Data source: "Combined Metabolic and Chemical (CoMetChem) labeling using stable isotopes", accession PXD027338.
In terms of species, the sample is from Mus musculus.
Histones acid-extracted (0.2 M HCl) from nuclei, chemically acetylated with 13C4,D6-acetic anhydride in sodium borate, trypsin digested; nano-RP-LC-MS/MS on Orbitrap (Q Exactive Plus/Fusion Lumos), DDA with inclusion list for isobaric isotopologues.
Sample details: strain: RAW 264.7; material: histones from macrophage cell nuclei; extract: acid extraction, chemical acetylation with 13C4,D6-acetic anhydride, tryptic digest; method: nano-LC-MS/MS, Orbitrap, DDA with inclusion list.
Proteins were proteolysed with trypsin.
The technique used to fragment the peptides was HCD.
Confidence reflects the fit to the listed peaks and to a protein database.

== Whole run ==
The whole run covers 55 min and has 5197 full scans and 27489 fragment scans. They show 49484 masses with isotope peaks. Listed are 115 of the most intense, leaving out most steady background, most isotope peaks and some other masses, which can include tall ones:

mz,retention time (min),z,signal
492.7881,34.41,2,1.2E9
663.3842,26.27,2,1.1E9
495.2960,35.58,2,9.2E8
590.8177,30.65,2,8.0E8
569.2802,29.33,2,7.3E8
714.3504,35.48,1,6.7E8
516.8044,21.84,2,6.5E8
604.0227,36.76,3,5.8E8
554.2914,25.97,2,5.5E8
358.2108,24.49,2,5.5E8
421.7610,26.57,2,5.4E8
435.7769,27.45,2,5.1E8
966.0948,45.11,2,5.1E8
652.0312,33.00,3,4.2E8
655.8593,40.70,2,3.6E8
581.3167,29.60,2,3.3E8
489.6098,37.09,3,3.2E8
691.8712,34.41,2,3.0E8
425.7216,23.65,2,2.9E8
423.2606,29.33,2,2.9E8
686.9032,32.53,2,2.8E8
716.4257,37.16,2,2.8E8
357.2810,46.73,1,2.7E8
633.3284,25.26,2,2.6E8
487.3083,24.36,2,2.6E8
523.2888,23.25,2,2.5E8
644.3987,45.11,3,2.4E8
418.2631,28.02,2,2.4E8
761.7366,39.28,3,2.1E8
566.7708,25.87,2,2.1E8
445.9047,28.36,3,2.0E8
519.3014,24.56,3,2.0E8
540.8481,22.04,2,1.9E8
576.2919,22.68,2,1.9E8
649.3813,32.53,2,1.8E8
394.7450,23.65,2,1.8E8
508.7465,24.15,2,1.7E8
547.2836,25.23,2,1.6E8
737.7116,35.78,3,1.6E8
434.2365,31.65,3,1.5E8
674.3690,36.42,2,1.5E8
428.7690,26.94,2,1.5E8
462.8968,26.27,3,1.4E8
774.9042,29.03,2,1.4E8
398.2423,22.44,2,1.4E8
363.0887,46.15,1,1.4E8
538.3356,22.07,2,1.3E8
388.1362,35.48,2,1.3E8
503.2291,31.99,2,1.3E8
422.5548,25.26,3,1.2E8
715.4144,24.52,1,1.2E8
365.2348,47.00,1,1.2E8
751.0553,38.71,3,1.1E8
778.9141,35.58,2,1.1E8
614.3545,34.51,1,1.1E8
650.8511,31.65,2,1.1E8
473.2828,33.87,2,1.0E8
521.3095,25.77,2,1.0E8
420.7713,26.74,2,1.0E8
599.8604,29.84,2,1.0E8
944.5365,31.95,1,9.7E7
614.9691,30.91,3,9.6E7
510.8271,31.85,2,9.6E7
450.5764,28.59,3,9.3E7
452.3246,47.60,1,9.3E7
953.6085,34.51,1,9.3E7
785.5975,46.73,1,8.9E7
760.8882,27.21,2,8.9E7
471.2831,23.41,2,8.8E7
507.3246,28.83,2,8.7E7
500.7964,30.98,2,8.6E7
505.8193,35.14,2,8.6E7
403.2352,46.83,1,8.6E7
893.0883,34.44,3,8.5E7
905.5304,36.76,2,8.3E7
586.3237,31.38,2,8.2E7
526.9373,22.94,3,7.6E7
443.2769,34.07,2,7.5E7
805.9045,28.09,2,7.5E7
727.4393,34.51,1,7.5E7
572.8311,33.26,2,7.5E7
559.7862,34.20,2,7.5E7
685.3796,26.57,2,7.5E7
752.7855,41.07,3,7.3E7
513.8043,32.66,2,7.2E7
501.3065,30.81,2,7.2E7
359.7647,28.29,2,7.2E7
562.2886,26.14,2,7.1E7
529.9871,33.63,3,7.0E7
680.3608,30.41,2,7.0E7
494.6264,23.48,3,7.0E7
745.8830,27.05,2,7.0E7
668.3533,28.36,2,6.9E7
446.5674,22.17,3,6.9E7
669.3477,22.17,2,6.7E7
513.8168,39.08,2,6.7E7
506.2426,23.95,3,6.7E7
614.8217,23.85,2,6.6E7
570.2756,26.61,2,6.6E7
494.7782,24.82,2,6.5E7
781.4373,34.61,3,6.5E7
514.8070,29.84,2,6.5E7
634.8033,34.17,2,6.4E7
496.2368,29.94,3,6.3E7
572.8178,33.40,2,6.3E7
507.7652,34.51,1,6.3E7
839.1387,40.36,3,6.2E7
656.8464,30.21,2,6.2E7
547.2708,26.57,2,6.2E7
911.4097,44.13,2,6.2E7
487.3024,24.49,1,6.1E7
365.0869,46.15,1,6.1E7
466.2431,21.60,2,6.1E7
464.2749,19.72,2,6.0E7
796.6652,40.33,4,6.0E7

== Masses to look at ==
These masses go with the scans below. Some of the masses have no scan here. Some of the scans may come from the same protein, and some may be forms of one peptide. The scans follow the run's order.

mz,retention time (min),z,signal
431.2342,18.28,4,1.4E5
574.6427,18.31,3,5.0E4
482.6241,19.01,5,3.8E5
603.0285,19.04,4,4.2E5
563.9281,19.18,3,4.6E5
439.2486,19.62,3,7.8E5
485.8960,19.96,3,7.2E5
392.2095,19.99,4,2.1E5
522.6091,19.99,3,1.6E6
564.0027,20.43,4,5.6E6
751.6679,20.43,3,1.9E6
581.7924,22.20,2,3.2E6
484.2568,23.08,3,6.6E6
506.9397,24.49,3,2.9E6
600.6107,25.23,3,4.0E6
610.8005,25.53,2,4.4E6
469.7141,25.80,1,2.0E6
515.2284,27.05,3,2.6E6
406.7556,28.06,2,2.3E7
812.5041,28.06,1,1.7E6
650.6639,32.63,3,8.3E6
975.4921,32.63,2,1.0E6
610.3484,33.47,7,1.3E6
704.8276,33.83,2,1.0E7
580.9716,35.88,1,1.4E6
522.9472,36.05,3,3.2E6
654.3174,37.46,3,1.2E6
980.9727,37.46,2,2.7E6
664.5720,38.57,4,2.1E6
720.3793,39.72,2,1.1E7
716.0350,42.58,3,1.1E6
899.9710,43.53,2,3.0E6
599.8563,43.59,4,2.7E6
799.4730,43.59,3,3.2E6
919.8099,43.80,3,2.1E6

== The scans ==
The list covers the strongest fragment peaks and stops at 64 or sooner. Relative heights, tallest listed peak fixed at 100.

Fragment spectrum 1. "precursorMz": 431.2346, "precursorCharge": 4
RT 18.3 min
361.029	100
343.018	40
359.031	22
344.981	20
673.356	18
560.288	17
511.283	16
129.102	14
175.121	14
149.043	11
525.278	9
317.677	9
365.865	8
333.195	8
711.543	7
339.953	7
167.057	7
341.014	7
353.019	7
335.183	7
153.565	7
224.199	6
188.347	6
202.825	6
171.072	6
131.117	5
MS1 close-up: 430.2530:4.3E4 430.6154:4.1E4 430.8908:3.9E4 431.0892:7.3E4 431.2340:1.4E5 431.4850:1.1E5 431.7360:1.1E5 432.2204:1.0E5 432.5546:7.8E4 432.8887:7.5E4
Fragment annotation: y1 +R 175.121 | y4 +EQQ 560.288 | y5 +L 673.356 | b8²⁺ 525.278
Ranked matches:
1. RKQEELQHLEQQR, probability 90%

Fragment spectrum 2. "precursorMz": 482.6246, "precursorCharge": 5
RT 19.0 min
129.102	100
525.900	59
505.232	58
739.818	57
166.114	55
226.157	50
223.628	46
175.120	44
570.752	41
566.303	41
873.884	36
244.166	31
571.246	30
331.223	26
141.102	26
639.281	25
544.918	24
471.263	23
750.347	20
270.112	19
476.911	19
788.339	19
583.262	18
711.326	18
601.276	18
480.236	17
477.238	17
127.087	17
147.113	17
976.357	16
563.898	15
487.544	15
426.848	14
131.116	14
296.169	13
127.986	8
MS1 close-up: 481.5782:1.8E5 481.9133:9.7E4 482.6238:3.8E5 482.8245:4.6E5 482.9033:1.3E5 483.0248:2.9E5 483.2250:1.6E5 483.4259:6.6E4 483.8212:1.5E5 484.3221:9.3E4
Fragment annotation: y1 +R 175.120 | y2 +R 331.223 | y2²⁺ 166.114 | y3²⁺ +D 223.628 | y9²⁺ 505.232 | y10²⁺ +M 570.752 | y11²⁺ +H 639.281 | y14²⁺ +GGS 739.818 | y15²⁺ +P 788.339 | y15³⁺ 525.900 | y16³⁺ +G 544.918 | y18²⁺ +GG 873.884 | b6 566.303 | y5-NH3 601.276 | a2 141.102 | internal-PK 226.157 | internal-PDG 270.112
Ranked matches:
1. APKPDGPGGGPGGSHMGGNYGDDRR, probability 90%

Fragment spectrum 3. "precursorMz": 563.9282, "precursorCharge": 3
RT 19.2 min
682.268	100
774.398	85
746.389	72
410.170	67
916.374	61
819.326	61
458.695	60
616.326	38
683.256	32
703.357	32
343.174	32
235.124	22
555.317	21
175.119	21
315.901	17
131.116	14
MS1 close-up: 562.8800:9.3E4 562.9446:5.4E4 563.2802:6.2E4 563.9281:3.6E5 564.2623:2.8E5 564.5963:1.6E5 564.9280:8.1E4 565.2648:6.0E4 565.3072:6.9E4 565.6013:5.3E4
Fragment annotation: y1 +R 175.119 | y5 682.268 | y6 +H 819.326 | y6²⁺ 410.170 | y7 +P 916.374 | y7²⁺ 458.695 | b6 616.326 | b7 +S 703.357 | b8 +A 774.398 | b7-H2O²⁺ 343.174
Ranked matches:
1. RYPAGASAPHC(+57.02)EMSR, probability 90%

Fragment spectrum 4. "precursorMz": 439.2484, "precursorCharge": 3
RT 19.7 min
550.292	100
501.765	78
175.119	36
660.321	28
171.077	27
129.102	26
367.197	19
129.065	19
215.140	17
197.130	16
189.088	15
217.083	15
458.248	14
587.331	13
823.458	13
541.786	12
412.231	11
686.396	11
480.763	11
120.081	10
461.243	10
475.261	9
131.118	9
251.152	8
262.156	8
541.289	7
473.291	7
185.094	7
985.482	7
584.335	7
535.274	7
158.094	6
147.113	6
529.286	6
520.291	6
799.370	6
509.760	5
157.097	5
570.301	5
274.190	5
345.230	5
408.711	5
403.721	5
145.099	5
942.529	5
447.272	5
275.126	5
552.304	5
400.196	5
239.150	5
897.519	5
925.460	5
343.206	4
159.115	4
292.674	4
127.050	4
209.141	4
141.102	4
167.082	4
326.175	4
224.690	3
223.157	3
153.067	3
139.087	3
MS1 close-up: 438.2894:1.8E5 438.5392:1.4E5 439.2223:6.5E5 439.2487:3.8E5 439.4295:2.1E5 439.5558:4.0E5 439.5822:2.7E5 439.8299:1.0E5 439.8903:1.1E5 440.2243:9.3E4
Fragment annotation: y1 +R 175.119 | y2 +V 274.190 | y3 +A 345.230 | y4 +Q 473.291 | y5 +N 587.331 | y6 +V 686.396 | y7 +H 823.458 | y7²⁺ 412.231 | y8²⁺ +H 480.763 | y1-NH3 158.094 | y5-NH3 570.301 | y7-NH3²⁺ 403.721 | b4-H2O 475.261 | a2 215.140
Ranked matches:
1. EILHHVNQAVR, probability 99%

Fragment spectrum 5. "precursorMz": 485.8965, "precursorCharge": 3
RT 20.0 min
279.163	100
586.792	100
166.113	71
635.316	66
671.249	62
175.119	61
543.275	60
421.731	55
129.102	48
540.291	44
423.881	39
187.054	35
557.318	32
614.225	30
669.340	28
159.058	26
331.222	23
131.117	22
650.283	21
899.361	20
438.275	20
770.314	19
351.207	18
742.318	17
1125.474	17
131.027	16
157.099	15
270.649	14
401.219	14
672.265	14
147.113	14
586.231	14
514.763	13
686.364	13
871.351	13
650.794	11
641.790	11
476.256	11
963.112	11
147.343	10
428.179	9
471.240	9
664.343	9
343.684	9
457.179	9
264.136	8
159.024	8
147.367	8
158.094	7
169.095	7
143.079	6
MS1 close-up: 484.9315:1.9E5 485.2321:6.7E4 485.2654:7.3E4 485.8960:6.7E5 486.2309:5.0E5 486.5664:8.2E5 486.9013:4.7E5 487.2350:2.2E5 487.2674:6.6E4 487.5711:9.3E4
Fragment annotation: no ion series assigned
Ranked matches: none found

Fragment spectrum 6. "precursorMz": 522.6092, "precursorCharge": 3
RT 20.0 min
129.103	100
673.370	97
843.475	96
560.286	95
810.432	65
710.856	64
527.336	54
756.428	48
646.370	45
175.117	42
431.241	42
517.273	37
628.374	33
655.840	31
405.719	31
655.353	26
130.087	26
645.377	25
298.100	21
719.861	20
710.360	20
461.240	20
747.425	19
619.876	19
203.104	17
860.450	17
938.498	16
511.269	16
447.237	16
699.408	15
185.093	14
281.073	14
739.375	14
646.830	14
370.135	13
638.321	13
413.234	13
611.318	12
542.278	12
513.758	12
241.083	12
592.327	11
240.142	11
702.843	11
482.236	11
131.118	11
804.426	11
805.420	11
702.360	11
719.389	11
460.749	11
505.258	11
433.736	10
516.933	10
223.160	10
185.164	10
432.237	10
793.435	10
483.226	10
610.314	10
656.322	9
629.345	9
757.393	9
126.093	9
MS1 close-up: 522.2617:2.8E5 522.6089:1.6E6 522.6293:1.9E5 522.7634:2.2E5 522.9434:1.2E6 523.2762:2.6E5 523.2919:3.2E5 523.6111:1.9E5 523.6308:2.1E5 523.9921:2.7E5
Compared with scan 1, the neutral mass is about 156.10 Da lighter. Recurring here: scan 1's y4 and y5. Moved by the same mass, divided by the ion's charge: scan 1's b8²⁺ to 447.237 (b7²⁺ here).
Fragment annotation: y3 +QQR 431.241 | y4 +E 560.286 | y5 +L 673.370 | y6 +H 810.432 | y6²⁺ 405.719 | y7 +Q 938.498 | b7²⁺ 447.237 | y4-H2O 542.278 | y5-H2O 655.353 | y7-H2O²⁺ 460.749 | y7-NH3²⁺ 461.240 | y10-NH3²⁺ 646.830 | y11-H2O²⁺ 710.360 | y11-NH3²⁺ 710.856 | b3-NH3²⁺ 185.093 | b6-NH3 739.375 | precursor-NH3³⁺ 516.933
Ranked matches:
1. KQEELQHLEQQR, probability 99%

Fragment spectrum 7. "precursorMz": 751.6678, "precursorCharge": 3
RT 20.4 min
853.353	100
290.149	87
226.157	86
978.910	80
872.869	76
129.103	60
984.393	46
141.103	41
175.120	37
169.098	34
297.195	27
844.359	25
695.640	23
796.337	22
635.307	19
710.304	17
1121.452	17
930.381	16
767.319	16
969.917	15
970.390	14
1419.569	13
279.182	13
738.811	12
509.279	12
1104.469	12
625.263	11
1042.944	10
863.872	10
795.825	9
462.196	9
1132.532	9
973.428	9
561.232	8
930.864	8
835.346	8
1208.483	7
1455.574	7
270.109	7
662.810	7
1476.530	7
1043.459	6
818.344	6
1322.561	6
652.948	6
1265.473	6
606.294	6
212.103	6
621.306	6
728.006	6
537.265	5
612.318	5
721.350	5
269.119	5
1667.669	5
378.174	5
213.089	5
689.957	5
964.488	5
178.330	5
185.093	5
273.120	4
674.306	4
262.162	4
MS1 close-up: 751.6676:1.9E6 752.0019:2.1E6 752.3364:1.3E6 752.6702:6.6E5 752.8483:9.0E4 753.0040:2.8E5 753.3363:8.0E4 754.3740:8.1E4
Against scan 2, the neutral mass is about 156.11 Da lighter. Shared peaks include scan 2's y1. Moved by the same mass, divided by the ion's charge: that scan's y11²⁺ to 561.232 (y10²⁺ here), y18²⁺ to 795.825 (y17²⁺ here).
Fragment annotation: y1 +R 175.120 | y2 +D 290.149 | y4 +GD 462.196 | y5 +Y 625.263 | y7 +GN 796.337 | y8 +G 853.353 | y9 +M 984.393 | y10 +H 1121.452 | y10²⁺ 561.232 | y11 +S 1208.483 | y14 +PGG 1419.569 | y14²⁺ 710.304 | y15²⁺ +G 738.811 | y16²⁺ +G 767.319 | y17²⁺ +G 795.825 | y18²⁺ +P 844.359 | y19²⁺ +G 872.869 | y20²⁺ +D 930.381 | y21²⁺ +P 978.910 | y22²⁺ +K 1042.944 | y22³⁺ 695.640 | b2 +AP 169.098 | b3 +K 297.195 | b5 +PD 509.279 | b14 1132.532 | b15²⁺ +H 635.307 | y2-NH3 273.120 | y8-H2O 835.346 | y19-H2O²⁺ 863.872 | y21-H2O²⁺ 969.917 | y21-NH3²⁺ 970.390 | b3-H2O 279.182 | b22-H2O²⁺ 973.428 | a2 141.103 | internal-PD-CO 185.093 | internal-GPG 212.103 | internal-PD 213.089 | internal-PK 226.157 | internal-PDG 270.109
Ranked matches:
1. APKPDGPGGGPGGSHMGGNYGDDR, probability 99%

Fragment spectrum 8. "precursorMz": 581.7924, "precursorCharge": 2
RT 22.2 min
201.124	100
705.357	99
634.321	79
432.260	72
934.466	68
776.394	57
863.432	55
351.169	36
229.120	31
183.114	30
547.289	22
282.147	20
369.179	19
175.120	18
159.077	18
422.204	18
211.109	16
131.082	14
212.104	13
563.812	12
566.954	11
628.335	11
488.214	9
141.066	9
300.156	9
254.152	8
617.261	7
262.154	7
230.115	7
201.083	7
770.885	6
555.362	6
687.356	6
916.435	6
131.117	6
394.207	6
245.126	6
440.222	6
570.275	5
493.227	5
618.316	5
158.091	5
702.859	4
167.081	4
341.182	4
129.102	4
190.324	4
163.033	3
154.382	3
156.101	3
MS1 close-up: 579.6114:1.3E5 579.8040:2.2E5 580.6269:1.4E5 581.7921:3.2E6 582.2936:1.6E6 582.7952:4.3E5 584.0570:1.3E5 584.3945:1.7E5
Fragment annotation: y1 +R 175.120 | y2 +S 262.154 | y4 +GL 432.260 | y5 +D 547.289 | y6 +S 634.321 | y7 +A 705.357 | y8 +A 776.394 | y9 +S 863.432 | y10 +A 934.466 | b2 +EV 229.120 | b3 +A 300.156 | y1-NH3 158.091 | y2-NH3 245.126 | y7-H2O 687.356 | b2-H2O 211.109 | b3-H2O 282.147 | b4-H2O 369.179 | b5-H2O 440.222 | a2 201.124 | internal-AS-CO 131.082 | internal-AS-H2O 141.066 | internal-AS 159.077 | internal-ASA-H2O 212.104 | internal-ASA 230.115
Ranked matches:
1. EVASAASDGLSR, probability 99%

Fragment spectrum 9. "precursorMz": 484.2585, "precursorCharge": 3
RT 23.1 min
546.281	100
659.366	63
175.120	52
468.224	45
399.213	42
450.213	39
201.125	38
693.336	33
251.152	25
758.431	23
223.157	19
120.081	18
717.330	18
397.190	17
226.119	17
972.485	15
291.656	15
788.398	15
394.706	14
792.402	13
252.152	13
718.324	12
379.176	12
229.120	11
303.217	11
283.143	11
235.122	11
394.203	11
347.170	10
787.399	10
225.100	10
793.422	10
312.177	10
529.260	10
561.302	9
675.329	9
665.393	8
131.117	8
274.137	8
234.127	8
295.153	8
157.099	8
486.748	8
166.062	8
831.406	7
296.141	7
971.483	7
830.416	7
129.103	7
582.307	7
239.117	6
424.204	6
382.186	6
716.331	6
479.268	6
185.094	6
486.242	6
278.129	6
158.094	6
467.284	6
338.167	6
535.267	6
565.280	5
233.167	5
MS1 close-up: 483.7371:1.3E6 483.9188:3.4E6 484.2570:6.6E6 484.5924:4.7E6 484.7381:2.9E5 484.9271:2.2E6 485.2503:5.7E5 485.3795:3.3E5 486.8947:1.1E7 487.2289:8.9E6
Fragment annotation: y1 +R 175.120 | y2 +H 312.177 | y3 +S 399.213 | y4 +F 546.281 | y5 +L 659.366 | y6 +V 758.431 | b3 +ASH 296.141 | b4 +T 397.190 | b5 +A 468.224 | b6 +P 565.280 | b6²⁺ 283.143 | b7 +Q 693.336 | b7²⁺ 347.170 | b8 +V 792.402 | y1-NH3 158.094 | y2-NH3 295.153 | y3-NH3 382.186 | y4-NH3 529.260 | b3-H2O 278.129 | b4-H2O 379.176 | b5-H2O 450.213 | b6-H2O²⁺ 274.137 | b7-H2O 675.329 | b7-H2O²⁺ 338.167 | b11-H2O²⁺ 561.302 | internal-SH 225.100 | internal-PQ 226.119 | internal-HT 239.117 | imm. F 120.081
Ranked matches:
1. ASHTAPQVLFSHR, probability 99%

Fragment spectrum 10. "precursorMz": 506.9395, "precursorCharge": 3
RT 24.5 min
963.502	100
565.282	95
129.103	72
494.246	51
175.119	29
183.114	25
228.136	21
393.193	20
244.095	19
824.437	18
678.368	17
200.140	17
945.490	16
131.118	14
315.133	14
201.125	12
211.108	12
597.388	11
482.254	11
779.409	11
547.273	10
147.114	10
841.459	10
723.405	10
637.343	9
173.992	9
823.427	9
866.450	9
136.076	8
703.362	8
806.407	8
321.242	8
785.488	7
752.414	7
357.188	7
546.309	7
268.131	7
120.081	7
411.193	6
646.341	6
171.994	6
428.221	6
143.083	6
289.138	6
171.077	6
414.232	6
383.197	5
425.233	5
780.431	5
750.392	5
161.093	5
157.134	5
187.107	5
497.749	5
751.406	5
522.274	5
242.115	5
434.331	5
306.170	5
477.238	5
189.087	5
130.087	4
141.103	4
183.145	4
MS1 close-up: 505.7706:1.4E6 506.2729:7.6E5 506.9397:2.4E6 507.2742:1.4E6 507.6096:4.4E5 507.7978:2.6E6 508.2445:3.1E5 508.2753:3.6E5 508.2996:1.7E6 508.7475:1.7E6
Fragment annotation: y1 +R 175.119 | y3 +SM 393.193 | y4 +T 494.246 | y5 +A 565.282 | y6 +I 678.368 | y7 +T 779.409 | y8 +S 866.450 | y9 +P 963.502 | y9²⁺ 482.254 | y10²⁺ +K 546.309 | y12²⁺ +EA 646.341 | y13²⁺ +N 703.362 | b2 +LN 228.136 | b4 +EA 428.221 | b8 841.459 | y2-NH3 289.138 | y5-H2O 547.273 | y9-H2O 945.490 | y12-H2O²⁺ 637.343 | b2-NH3 211.108 | b4-NH3 411.193 | b8-H2O 823.427 | b8-NH3 824.437 | a2 200.140 | internal-ST-CO 161.093 | internal-ST-H2O 171.077 | internal-ST 189.087 | internal-NE 244.095 | internal-NEA 315.133
Ranked matches:
1. LNEAKPSTIATSMR, probability 99%

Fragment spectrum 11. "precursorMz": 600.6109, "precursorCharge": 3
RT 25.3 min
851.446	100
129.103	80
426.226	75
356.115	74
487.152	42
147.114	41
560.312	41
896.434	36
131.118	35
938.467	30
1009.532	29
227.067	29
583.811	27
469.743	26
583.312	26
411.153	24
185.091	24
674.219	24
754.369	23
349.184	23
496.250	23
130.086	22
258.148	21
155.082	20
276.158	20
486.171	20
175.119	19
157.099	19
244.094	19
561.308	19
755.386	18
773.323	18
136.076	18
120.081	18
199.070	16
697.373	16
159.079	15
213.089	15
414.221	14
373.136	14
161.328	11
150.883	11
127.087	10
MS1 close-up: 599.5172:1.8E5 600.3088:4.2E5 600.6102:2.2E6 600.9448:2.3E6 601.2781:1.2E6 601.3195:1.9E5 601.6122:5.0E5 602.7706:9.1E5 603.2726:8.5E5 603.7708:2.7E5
Fragment annotation: y1 +K 147.114 | y2 +E 276.158 | y5 +GVQ 560.312 | y6 +H 697.373 | y6²⁺ 349.184 | y8 +PG 851.446 | y8²⁺ 426.226 | y9 +S 938.467 | y9²⁺ 469.743 | y10 +A 1009.532 | y12²⁺ +GV 583.312 | b2 +QD 244.094 | b3 +E 373.136 | y1-H2O 129.103 | y1-NH3 130.086 | y2-H2O 258.148 | y10-H2O²⁺ 496.250 | b2-NH3 227.067 | b3-NH3 356.115 | b4-H2O 486.171 | b4-NH3 487.152 | b6-H2O 674.219 | internal-PG-CO 127.087 | internal-PG 155.082 | internal-GV 157.099 | internal-AS 159.079 | y12²⁺ isotope 583.811
Ranked matches:
1. QDEMMGVASPGHGVQEK, probability 99%

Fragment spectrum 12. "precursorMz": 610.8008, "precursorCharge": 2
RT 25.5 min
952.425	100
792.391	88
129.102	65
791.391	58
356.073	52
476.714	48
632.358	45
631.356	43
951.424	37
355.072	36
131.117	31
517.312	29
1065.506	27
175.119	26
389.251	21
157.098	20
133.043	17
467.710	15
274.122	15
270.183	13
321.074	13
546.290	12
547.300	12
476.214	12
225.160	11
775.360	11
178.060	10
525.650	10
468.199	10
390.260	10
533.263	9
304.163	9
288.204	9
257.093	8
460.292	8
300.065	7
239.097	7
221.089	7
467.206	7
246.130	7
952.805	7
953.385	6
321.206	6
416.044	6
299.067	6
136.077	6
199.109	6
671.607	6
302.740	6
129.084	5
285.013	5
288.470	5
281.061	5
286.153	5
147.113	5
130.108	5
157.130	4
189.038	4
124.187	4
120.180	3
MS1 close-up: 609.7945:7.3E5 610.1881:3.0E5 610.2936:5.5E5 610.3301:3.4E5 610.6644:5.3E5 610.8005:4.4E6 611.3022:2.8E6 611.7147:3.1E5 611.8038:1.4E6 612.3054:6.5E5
Fragment annotation: y1 +R 175.119 | y2 +L 288.204 | y3 +T 389.251 | y4 +A 460.292 | y5 +G 517.312 | y6 +N 631.356 | y7 +C(+57.02) 791.391 | y8 +C(+57.02) 951.424 | y8²⁺ 476.214 | b2 +GV 157.098 | b3 +I 270.183 | y8-H2O²⁺ 467.206 | a2 129.102 | imm. C(cam) 133.043
Ranked matches:
1. GVIC(+57.02)C(+57.02)NGATLR, probability 99%

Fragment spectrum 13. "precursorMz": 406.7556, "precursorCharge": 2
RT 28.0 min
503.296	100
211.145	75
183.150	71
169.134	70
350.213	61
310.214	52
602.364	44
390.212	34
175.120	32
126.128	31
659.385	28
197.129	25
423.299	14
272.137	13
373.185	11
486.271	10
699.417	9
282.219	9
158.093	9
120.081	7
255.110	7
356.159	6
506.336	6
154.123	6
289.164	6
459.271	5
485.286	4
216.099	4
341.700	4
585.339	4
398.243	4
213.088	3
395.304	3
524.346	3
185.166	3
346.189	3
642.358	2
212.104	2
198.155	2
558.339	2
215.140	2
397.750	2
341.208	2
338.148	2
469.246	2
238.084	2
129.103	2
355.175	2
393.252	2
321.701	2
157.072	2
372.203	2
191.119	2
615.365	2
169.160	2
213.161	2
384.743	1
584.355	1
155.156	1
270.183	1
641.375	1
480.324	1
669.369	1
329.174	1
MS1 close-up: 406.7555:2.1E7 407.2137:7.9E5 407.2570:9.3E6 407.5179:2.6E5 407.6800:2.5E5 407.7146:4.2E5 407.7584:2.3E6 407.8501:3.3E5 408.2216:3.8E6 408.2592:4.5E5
Fragment annotation: y1 +R 175.120 | y3 +SQ 390.212 | y4 +L 503.296 | y5 +V 602.364 | y6 +P 699.417 | y6²⁺ 350.213 | b2 +IP 211.145 | b3 +V 310.214 | b4 +L 423.299 | y1-NH3 158.093 | y3-H2O 372.203 | y3-NH3 373.185 | y4-H2O 485.286 | y4-NH3 486.271 | y5-H2O 584.355 | y5-NH3 585.339 | y6-H2O²⁺ 341.208 | y6-NH3²⁺ 341.700 | a2 183.150 | a3 282.219 | a4 395.304 | precursor-H2O²⁺ 397.750 | precursor-NH3²⁺ 398.243 | internal-PV-CO 169.134 | internal-VL-CO 185.166 | internal-PV 197.129 | internal-VL 213.161 | internal-SQ 216.099
Ranked matches:
1. IPVLSQR, probability 98%

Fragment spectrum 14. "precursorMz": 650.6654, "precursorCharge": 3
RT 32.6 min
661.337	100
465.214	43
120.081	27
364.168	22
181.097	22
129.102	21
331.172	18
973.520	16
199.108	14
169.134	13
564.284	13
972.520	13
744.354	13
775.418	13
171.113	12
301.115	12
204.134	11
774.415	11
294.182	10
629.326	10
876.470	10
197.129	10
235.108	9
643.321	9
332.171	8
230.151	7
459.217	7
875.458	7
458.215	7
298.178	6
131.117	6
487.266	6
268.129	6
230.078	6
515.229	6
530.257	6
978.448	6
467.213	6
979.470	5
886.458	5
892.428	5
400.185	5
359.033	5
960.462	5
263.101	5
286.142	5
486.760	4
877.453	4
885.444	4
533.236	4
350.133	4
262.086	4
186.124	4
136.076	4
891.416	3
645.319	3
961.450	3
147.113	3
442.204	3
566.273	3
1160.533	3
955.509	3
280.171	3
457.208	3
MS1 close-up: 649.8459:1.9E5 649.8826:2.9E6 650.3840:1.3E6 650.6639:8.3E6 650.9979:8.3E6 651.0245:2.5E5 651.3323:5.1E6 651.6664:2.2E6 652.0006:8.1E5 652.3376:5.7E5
Fragment annotation: y1 +K 147.113 | y2 +G 204.134 | y3 +C(+57.02) 364.168 | y4 +T 465.214 | y5 +V 564.284 | y6 +P 661.337 | y6²⁺ 331.172 | y7 +L 774.415 | y8 +T 875.458 | y9 +P 972.520 | y9²⁺ 486.760 | b2 +TK 230.151 | b4 +ND 459.217 | b5 +A 530.257 | b6 +V 629.326 | b7 +D 744.354 | b8 +F 891.416 | b9 +S 978.448 | b12²⁺ +PTL 645.319 | y1-H2O 129.102 | y2-H2O 186.124 | y6-H2O 643.321 | y9-NH3 955.509 | internal-PV-CO 169.134 | internal-AV 171.113 | internal-PT-H2O 181.097 | internal-PV 197.129 | internal-PT 199.108 | internal-ND 230.078 | internal-FS 235.108 | internal-TC(+57.02) 262.086 | internal-DF 263.101 | internal-DAV 286.142 | internal-PVT 298.178 | internal-NDA 301.115 | internal-DFS 350.133 | internal-NDAV 400.185 | internal-PVTC(+57.02)G 515.229 | imm. F 120.081 | y9 isotope 973.520
Ranked matches:
1. TKNDAVDFSPTLPVTC(+57.02)GK, probability 99%

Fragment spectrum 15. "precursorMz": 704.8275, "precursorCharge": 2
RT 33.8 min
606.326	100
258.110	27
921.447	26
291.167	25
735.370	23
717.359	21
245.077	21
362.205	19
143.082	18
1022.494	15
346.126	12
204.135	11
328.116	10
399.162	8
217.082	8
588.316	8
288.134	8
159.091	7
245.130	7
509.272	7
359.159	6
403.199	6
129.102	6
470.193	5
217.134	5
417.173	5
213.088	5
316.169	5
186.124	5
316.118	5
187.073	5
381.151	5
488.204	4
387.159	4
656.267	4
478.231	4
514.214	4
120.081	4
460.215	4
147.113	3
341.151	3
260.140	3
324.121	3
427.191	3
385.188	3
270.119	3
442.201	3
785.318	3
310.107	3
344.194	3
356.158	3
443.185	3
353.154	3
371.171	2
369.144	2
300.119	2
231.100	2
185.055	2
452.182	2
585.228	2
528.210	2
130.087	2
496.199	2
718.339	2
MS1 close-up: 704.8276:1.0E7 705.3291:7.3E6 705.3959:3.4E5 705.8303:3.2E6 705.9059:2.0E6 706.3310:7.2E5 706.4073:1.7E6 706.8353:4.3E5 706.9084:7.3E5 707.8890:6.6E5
Fragment annotation: y1 +K 147.113 | y2 +G 204.135 | y3 +S 291.167 | y4 +A 362.205 | y5 +F 509.272 | y6 +P 606.326 | y7 +E 735.370 | y8 +W 921.447 | y9 +T 1022.494 | b2 +AA 143.082 | b3 +D 258.110 | b5 +ET 488.204 | y1-H2O 129.102 | y1-NH3 130.087 | y2-H2O 186.124 | y4-H2O 344.194 | y6-H2O 588.316 | y7-H2O 717.359 | y7-NH3 718.339 | b4-H2O 369.144 | b5-H2O 470.193 | b6-H2O 656.267 | b7-H2O 785.318 | internal-AD 187.073 | internal-ET-H2O 213.088 | internal-DE-CO 217.082 | internal-PF-CO 217.134 | internal-ET 231.100 | internal-DE 245.077 | internal-PF 245.130 | internal-TW-CO 260.140 | internal-TW 288.134 | internal-ADE 316.118 | internal-PFA 316.169 | internal-DET-H2O 328.116 | internal-DET 346.126 | internal-PFAS 403.199 | imm. F 120.081 | imm. W 159.091
Ranked matches:
1. AADETWEPFASGK, probability 99%

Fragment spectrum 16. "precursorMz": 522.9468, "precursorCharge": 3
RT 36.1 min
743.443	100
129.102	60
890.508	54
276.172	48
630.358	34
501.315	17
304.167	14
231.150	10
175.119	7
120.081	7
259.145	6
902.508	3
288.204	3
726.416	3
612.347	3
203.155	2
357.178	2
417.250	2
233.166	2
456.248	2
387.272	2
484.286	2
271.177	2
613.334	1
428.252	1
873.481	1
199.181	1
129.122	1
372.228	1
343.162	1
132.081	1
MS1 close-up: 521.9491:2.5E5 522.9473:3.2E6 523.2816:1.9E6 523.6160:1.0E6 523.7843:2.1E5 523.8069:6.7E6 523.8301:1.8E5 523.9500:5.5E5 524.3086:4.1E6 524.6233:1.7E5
Fragment annotation: no ion series assigned
Ranked matches: no peptide assigned

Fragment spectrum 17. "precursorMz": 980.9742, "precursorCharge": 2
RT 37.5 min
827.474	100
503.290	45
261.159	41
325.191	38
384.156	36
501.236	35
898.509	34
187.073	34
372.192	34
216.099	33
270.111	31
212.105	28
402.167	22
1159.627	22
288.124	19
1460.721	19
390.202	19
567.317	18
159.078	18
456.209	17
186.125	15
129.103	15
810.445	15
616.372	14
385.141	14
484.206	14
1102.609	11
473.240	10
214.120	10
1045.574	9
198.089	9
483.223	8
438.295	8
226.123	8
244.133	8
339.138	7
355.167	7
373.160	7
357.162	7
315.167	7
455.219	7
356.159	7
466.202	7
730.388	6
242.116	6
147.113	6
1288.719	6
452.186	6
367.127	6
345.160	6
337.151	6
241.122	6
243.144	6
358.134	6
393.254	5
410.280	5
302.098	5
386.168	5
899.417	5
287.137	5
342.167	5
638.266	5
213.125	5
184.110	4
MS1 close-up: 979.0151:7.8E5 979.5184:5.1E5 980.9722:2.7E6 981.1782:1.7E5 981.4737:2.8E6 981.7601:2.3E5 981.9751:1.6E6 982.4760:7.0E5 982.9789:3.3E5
Fragment annotation: y1 +K 147.113 | y2 +N 261.159 | y3 +E 390.202 | y4 +L 503.290 | y5 +I 616.372 | y7 +PN 827.474 | y8 +A 898.509 | y9 +F 1045.574 | y10 +G 1102.609 | y11 +G 1159.627 | y14 +GDE 1460.721 | b2 +DA 187.073 | b3 +T 288.124 | b4 +N 402.167 | b5 +V 501.236 | y1-H2O 129.103 | y2-NH3 244.133 | y3-H2O 372.192 | y7-NH3 810.445 | b3-H2O 270.111 | b4-H2O 384.156 | b4-NH3 385.141 | b5-H2O 483.223 | b5-NH3 484.206 | a2 159.078 | a5 473.240 | internal-PN-CO 184.110 | internal-NV-CO 186.125 | internal-TN-H2O 198.089 | internal-PN 212.105 | internal-NV 214.120 | internal-TN 216.099 | internal-ATN 287.137 | internal-PNI 325.191 | internal-PNILE 567.317
Ranked matches:
1. DATNVGDEGGFAPNILENK, probability 99%

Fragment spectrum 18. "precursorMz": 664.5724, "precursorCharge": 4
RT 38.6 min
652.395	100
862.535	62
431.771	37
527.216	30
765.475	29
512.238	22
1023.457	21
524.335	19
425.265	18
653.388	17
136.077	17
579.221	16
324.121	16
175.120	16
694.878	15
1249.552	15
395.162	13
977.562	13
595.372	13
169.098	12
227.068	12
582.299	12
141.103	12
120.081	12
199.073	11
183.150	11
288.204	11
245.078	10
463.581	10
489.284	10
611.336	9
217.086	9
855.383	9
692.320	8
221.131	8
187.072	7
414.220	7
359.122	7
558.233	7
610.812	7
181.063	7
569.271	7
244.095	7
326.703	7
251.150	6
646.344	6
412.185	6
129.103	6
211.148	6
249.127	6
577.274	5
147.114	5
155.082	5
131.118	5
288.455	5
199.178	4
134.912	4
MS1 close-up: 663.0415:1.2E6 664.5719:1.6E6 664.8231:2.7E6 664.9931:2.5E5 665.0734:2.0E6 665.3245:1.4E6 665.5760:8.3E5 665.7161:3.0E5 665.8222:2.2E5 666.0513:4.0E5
Fragment annotation: y1 +R 175.120 | y2 +L 288.204 | y3 +H 425.265 | y4 +V 524.335 | y5 +A 595.372 | y6 +G 652.395 | y6²⁺ 326.703 | y7 +L 765.475 | y8 +P 862.535 | y8²⁺ 431.771 | y9 +D 977.562 | y9²⁺ 489.284 | y13²⁺ 646.344 | y14²⁺ +P 694.878 | y14³⁺ 463.581 | b2 +ED 245.078 | b2-H2O 227.068 | b3-H2O 324.121 | b4-H2O 395.162 | b5-H2O 558.233 | a2 217.086 | internal-PA-CO 141.103 | internal-PA 169.098 | internal-GE 187.072 | internal-GGE 244.095 | internal-LH 251.150 | internal-GGED 359.122 | internal-PAGGE 412.185 | internal-YLH 414.220 | internal-PAGGED 527.216 | internal-HYYD 579.221 | imm. Y 136.077
Ranked matches:
1. EDPAYLHYYDPAGGEDPLGAVHLR, probability 99%

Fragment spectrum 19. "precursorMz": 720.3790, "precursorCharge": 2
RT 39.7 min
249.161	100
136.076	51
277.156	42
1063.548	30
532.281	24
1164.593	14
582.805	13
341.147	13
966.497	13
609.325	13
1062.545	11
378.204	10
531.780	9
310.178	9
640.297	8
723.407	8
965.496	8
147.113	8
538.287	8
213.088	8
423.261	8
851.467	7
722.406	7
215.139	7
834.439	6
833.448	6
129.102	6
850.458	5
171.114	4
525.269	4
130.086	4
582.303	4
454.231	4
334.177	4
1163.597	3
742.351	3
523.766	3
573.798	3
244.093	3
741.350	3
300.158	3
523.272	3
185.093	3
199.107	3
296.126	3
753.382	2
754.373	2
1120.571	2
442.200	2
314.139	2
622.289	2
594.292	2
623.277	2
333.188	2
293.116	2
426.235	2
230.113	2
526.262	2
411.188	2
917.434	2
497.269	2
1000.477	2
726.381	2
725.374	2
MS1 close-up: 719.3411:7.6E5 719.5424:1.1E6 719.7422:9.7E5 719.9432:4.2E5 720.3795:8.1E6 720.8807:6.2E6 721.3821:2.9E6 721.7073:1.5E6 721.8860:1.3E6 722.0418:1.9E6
Fragment annotation: y1 +K 147.113 | y2 +Y 310.178 | y3 +L 423.261 | y4 +D 538.287 | y5 +A 609.325 | y6 +L 722.406 | y7 +Q 850.458 | y8 +D 965.496 | y9 +P 1062.545 | y9²⁺ 531.780 | y10 +T 1163.597 | y10²⁺ 582.303 | b2 +YI 277.156 | b3 +T 378.204 | y1-H2O 129.102 | y1-NH3 130.086 | y7-NH3 833.448 | y9-NH3²⁺ 523.272 | b9-NH3 1000.477 | a2 249.161 | internal-TP-CO 171.114 | internal-PD-CO 185.093 | internal-TP 199.107 | internal-PD 213.088 | internal-IT 215.139 | internal-DQ 244.093 | internal-LAD 300.158 | internal-PDQ 341.147 | internal-PDQL 454.231 | internal-PDQLA 525.269 | internal-PDQLAD 640.297 | imm. Y 136.076
Ranked matches:
1. YITPDQLADLYK, probability 99%

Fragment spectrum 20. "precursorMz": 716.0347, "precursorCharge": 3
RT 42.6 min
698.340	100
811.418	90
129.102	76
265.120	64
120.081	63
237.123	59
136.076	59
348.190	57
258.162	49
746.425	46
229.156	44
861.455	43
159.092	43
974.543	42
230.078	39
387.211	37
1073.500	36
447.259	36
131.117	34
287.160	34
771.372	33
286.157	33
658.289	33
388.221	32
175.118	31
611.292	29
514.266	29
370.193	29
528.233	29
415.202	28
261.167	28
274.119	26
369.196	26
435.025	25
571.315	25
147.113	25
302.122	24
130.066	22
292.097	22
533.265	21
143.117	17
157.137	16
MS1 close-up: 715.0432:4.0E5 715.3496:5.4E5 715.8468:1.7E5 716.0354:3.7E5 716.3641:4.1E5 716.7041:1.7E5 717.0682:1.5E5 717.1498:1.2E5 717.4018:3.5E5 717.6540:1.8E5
Fragment annotation: y1 +K 147.113 | y3 +SN 348.190 | y4 +V 447.259 | y6 +WL 746.425 | y7 +D 861.455 | y8 +I 974.543 | b5 658.289 | b6 +L 771.372 | b10 1073.500 | y1-H2O 129.102 | b10-H2O²⁺ 528.233 | internal-IDW 415.202 | imm. F 120.081 | imm. W 159.092
Ranked matches:
1. VFNHC(+57.02)LTGSGVIDWLVSNK, probability 99%

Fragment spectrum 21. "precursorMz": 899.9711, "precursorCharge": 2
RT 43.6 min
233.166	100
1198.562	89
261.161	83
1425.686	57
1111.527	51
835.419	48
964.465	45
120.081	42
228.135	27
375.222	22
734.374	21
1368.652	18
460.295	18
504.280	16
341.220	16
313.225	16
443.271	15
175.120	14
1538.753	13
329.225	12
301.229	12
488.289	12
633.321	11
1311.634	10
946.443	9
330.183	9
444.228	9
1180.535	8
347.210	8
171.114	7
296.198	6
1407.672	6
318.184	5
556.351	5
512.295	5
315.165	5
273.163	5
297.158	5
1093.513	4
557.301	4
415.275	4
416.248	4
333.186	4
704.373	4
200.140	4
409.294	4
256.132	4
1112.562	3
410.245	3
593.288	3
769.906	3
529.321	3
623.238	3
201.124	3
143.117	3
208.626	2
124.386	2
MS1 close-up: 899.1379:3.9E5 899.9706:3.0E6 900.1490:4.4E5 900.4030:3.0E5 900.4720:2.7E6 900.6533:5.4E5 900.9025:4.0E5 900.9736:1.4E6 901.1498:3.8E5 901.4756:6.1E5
Fragment annotation: y1 +R 175.120 | y4 +ESL 504.280 | y5 +E 633.321 | y6 +T 734.374 | y7 +T 835.419 | y8 +E 964.465 | y9 +F 1111.527 | y10 +S 1198.562 | y11 +L 1311.634 | y12 +G 1368.652 | y13 +G 1425.686 | y14 +I 1538.753 | b2 +LF 261.161 | b5 +IGG 488.289 | y8-H2O 946.443 | y9-H2O 1093.513 | y10-H2O 1180.535 | y13-H2O 1407.672 | a2 233.166 | a5 460.295 | internal-IG-CO 143.117 | internal-IG 171.114 | internal-LS 201.124 | internal-IGG 228.135 | internal-GGLS 315.165 | internal-FIG 318.184 | internal-IGGL 341.220 | imm. F 120.081
Ranked matches:
1. LFIGGLSFETTEESLR, probability 99%

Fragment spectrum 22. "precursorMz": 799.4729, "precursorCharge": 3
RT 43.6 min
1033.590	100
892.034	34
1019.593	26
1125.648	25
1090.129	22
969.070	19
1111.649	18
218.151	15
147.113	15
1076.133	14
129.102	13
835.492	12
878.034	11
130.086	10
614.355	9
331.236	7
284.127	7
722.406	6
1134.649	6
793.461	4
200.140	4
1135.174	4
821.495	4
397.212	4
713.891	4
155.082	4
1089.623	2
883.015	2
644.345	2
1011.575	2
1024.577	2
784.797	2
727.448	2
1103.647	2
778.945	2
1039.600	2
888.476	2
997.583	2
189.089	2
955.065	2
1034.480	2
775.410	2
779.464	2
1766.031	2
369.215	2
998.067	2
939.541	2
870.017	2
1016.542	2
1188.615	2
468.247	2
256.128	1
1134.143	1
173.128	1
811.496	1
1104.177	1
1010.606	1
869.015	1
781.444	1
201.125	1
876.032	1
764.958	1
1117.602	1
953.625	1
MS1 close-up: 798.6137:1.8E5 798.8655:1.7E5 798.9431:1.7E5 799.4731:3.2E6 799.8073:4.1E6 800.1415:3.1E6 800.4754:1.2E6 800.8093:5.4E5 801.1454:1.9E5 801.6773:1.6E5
Fragment annotation: y1 +K 147.113 | y2 +A 218.151 | y3 +L 331.236 | y6 +PGE 614.355 | y7 +L 727.448 | y9 +LL 953.625 | y15²⁺ 811.496 | y16²⁺ +E 876.032 | y18²⁺ +SR 997.583 | b2 +ST 189.089 | b7 775.410 | b8 +I 888.476 | b9 +Q 1016.542 | b10 +T 1117.602 | b11 +A 1188.615 | b12²⁺ +V 644.345 | b13²⁺ +R 722.406 | b14²⁺ +L 778.945 | b15²⁺ +L 835.492 | b16²⁺ +L 892.034 | b18²⁺ +PG 969.070 | b19²⁺ +E 1033.590 | b20²⁺ +L 1090.129 | b21²⁺ +A 1125.648 | y1-H2O 129.102 | y1-NH3 130.086 | y2-H2O 200.140 | y2-NH3 201.125 | y19-NH3²⁺ 1039.600 | b13-NH3²⁺ 713.891 | b16-NH3 1766.031 | b16-H2O²⁺ 883.015 | b19-H2O²⁺ 1024.577 | precursor-H2O³⁺ 793.461 | internal-PG 155.082 | internal-PGE 284.127 | internal-LPGE 397.212 | internal-PGELA 468.247
Ranked matches:
1. STITSREIQTAVRLLLPGELAK, probability 99%

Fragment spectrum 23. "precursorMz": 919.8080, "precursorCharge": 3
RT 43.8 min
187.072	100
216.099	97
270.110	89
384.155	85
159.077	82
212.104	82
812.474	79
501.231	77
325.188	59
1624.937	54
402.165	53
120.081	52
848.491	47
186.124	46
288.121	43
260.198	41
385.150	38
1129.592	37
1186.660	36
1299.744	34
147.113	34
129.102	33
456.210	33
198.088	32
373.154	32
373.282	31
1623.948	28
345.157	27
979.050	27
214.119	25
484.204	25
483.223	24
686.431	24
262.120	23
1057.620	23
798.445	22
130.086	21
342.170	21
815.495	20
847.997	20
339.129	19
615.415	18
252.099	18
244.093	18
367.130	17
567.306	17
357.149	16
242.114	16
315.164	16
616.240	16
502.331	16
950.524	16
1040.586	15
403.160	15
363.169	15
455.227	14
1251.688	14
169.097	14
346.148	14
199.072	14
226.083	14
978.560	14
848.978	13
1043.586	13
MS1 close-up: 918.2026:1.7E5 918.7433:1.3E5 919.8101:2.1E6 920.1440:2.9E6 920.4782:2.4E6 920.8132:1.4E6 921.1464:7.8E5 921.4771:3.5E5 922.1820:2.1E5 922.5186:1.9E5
Compared with scan 17, this peptide measures about 796.47 Da heavier. Shared peaks include scan 17's b2, b3, b4, b5 and y1. Moved by the same mass: scan 17's y2 to 1057.620 (y9 here), y3 to 1186.660 (y10 here), y4 to 1299.744 (y11 here), y7 to 1623.948 (y14 here).
Fragment annotation: y1 +K 147.113 | y2 +L 260.198 | y3 +L 373.282 | y4 +E 502.331 | y5 +L 615.415 | y7 +EA 815.495 | y9 +NK 1057.620 | y10 +E 1186.660 | y11 +L 1299.744 | y14 +PNI 1623.948 | y14²⁺ 812.474 | y15²⁺ +A 847.997 | y18²⁺ +GGF 978.560 | b2 +DA 187.072 | b3 +T 288.121 | b4 +N 402.165 | b5 +V 501.231 | y1-H2O 129.102 | y1-NH3 130.086 | y9-NH3 1040.586 | b3-H2O 270.110 | b4-H2O 384.155 | b5-H2O 483.223 | b5-NH3 484.204 | a2 159.077 | internal-AP 169.097 | internal-NV-CO 186.124 | internal-TN-H2O 198.088 | internal-PN 212.104 | internal-NV 214.119 | internal-TN 216.099 | internal-EN-H2O 226.083 | internal-EN 244.093 | internal-GGF 262.120 | internal-PNI 325.188 | imm. F 120.081
Ranked matches:
1. DATNVGDEGGFAPNILENKEALELLK, probability 99%

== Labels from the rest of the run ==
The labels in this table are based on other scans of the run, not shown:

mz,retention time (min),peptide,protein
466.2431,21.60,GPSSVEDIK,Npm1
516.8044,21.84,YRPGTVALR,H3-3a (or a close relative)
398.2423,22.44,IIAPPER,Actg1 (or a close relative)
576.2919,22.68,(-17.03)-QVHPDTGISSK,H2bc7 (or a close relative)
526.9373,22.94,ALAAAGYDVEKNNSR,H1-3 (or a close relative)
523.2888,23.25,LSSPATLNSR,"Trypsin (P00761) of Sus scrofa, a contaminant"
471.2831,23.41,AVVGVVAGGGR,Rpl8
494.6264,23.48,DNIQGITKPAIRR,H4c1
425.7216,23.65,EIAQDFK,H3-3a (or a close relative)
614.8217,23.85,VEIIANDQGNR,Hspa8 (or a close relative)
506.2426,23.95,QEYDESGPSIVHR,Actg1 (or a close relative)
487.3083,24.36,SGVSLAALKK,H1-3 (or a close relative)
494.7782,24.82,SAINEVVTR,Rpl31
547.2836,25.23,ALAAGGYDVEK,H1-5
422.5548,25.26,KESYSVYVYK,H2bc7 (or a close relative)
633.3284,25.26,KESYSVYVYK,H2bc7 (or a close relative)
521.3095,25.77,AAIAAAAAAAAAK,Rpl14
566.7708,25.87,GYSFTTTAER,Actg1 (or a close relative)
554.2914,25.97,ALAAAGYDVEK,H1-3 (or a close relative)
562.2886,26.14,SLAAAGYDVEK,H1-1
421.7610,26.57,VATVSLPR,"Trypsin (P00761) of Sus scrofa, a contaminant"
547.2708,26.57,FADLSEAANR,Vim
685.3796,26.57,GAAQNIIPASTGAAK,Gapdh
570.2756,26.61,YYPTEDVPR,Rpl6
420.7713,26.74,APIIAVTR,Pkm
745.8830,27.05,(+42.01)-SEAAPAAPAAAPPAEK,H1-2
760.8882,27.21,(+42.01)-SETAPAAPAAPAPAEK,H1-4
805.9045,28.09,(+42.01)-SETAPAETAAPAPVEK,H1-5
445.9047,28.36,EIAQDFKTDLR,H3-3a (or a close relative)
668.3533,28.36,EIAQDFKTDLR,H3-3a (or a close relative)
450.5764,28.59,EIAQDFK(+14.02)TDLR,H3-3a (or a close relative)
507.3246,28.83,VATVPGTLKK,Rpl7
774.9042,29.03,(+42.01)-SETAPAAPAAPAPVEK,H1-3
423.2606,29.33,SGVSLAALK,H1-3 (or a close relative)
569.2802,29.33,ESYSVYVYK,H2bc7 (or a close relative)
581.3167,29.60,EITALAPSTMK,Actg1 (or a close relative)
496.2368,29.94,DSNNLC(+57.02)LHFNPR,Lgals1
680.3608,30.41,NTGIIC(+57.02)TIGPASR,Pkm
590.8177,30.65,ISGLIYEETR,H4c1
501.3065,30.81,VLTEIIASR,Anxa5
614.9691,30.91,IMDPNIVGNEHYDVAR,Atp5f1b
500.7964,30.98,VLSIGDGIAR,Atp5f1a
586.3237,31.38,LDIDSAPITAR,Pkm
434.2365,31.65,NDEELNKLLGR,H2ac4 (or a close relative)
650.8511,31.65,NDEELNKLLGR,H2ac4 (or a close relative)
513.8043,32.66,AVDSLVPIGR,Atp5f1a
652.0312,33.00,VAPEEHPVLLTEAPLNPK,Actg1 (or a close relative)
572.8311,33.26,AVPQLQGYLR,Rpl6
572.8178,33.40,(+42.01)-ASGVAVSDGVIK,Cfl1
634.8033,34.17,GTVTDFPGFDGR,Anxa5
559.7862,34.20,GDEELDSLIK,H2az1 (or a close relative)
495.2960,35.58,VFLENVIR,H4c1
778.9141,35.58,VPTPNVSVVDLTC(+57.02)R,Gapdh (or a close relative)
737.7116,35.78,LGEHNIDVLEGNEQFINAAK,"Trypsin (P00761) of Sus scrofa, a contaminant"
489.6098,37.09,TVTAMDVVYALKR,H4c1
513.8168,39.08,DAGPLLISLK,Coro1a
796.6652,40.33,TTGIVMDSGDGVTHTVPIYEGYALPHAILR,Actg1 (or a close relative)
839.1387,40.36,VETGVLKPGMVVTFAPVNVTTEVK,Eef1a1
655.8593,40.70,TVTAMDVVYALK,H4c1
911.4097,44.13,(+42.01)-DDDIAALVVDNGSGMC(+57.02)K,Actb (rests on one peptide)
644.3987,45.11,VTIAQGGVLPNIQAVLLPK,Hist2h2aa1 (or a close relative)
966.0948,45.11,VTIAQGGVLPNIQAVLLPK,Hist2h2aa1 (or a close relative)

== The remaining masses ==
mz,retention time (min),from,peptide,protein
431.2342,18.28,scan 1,RKQEELQHLEQQR,Plec
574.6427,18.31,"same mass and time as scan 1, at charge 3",RKQEELQHLEQQR,Plec
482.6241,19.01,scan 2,APKPDGPGGGPGGSHMGGNYGDDRR,Fus
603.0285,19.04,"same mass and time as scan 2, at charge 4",APKPDGPGGGPGGSHMGGNYGDDRR,Fus
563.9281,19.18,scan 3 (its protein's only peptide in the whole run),RYPAGASAPHC(+57.02)EMSR,Tapbp (rests on one peptide)
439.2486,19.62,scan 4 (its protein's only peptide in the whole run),EILHHVNQAVR,Arhgef1 (rests on one peptide)
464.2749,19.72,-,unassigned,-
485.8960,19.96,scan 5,unassigned,-
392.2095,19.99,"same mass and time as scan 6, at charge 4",KQEELQHLEQQR,Plec
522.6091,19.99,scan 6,KQEELQHLEQQR,Plec
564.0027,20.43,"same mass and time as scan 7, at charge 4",APKPDGPGGGPGGSHMGGNYGDDR,Fus
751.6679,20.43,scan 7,APKPDGPGGGPGGSHMGGNYGDDR,Fus
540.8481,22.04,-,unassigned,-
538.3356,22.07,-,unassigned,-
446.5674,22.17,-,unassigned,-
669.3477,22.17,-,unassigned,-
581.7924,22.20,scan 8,EVASAASDGLSR,Plekho2
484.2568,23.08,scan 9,ASHTAPQVLFSHR,Arpc2
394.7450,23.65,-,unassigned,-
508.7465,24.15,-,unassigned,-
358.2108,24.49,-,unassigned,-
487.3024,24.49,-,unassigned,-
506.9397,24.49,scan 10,LNEAKPSTIATSMR,Eif6
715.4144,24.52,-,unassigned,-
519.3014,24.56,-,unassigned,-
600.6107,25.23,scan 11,QDEMMGVASPGHGVQEK,Sp140l2
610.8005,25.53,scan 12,GVIC(+57.02)C(+57.02)NGATLR,Sp140l2
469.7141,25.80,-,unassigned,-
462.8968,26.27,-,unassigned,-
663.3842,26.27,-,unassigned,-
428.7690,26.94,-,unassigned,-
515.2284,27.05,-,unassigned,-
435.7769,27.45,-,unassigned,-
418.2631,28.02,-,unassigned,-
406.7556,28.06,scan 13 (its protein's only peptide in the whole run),IPVLSQR,Troap (rests on one peptide)
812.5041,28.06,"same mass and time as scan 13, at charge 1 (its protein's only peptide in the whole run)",IPVLSQR,Troap (rests on one peptide)
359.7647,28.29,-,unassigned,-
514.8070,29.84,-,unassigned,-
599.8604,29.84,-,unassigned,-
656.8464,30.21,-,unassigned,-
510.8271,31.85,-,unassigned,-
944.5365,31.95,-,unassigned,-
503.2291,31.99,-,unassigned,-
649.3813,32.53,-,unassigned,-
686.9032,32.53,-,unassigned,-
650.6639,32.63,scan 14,TKNDAVDFSPTLPVTC(+57.02)GK,Sp140l2
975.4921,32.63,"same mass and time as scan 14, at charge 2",TKNDAVDFSPTLPVTC(+57.02)GK,Sp140l2
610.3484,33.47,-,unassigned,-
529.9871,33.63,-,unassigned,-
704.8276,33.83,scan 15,AADETWEPFASGK,"TTR of Bos taurus, a contaminant"
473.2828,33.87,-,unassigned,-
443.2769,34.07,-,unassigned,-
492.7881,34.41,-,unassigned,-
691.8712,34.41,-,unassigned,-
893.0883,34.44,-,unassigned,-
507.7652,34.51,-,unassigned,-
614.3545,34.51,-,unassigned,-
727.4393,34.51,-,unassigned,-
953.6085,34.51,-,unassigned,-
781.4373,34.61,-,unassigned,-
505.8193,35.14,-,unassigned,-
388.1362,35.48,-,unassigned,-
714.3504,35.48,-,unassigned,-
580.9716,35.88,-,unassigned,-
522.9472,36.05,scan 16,unassigned,-
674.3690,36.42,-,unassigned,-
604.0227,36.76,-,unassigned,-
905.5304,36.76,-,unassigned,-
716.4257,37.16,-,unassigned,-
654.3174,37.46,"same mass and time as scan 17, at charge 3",DATNVGDEGGFAPNILENK,Eno1
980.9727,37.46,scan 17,DATNVGDEGGFAPNILENK,Eno1
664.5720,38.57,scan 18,EDPAYLHYYDPAGGEDPLGAVHLR,Plek
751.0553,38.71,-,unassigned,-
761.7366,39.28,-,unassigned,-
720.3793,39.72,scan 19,YITPDQLADLYK,Eno1
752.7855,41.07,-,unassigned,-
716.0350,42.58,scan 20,VFNHC(+57.02)LTGSGVIDWLVSNK,Plek
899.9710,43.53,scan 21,LFIGGLSFETTEESLR,Hnrnpa2b1
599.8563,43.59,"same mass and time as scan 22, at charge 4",STITSREIQTAVRLLLPGELAK,H2bc7 (or a close relative)
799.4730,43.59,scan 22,STITSREIQTAVRLLLPGELAK,H2bc7 (or a close relative)
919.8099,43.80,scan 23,DATNVGDEGGFAPNILENKEALELLK,Eno1
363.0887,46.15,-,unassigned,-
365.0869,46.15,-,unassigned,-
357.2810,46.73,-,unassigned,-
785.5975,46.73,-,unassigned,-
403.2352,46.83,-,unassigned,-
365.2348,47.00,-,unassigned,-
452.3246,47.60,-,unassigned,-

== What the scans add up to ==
- Scans 1 and 6: 2 peptides of Plectin (Plec, Q9QXS1). These scans cover residues 2713-2725 of its 4691 residues.
- Scans 2 and 7: 2 peptides of RNA-binding protein FUS (Fus, P56959). These scans cover residues 442-466 of its 518 residues.
- Scans 11, 12 and 14: 3 peptides of C130026I21Rik protein (Sp140l2, Q922J2). These scans cover residues 221-237, 303-320 and 366-376 of its 397 residues.
- Scans 17, 19 and 23: 3 peptides of Alpha-enolase (Eno1, P17182). These scans cover residues 203-228 and 270-281 of its 434 residues.
- Scans 18 and 20: 2 peptides of Pleckstrin (Plek, Q9JHK5). These scans cover residues 151-169 and 270-293 of its 350 residues.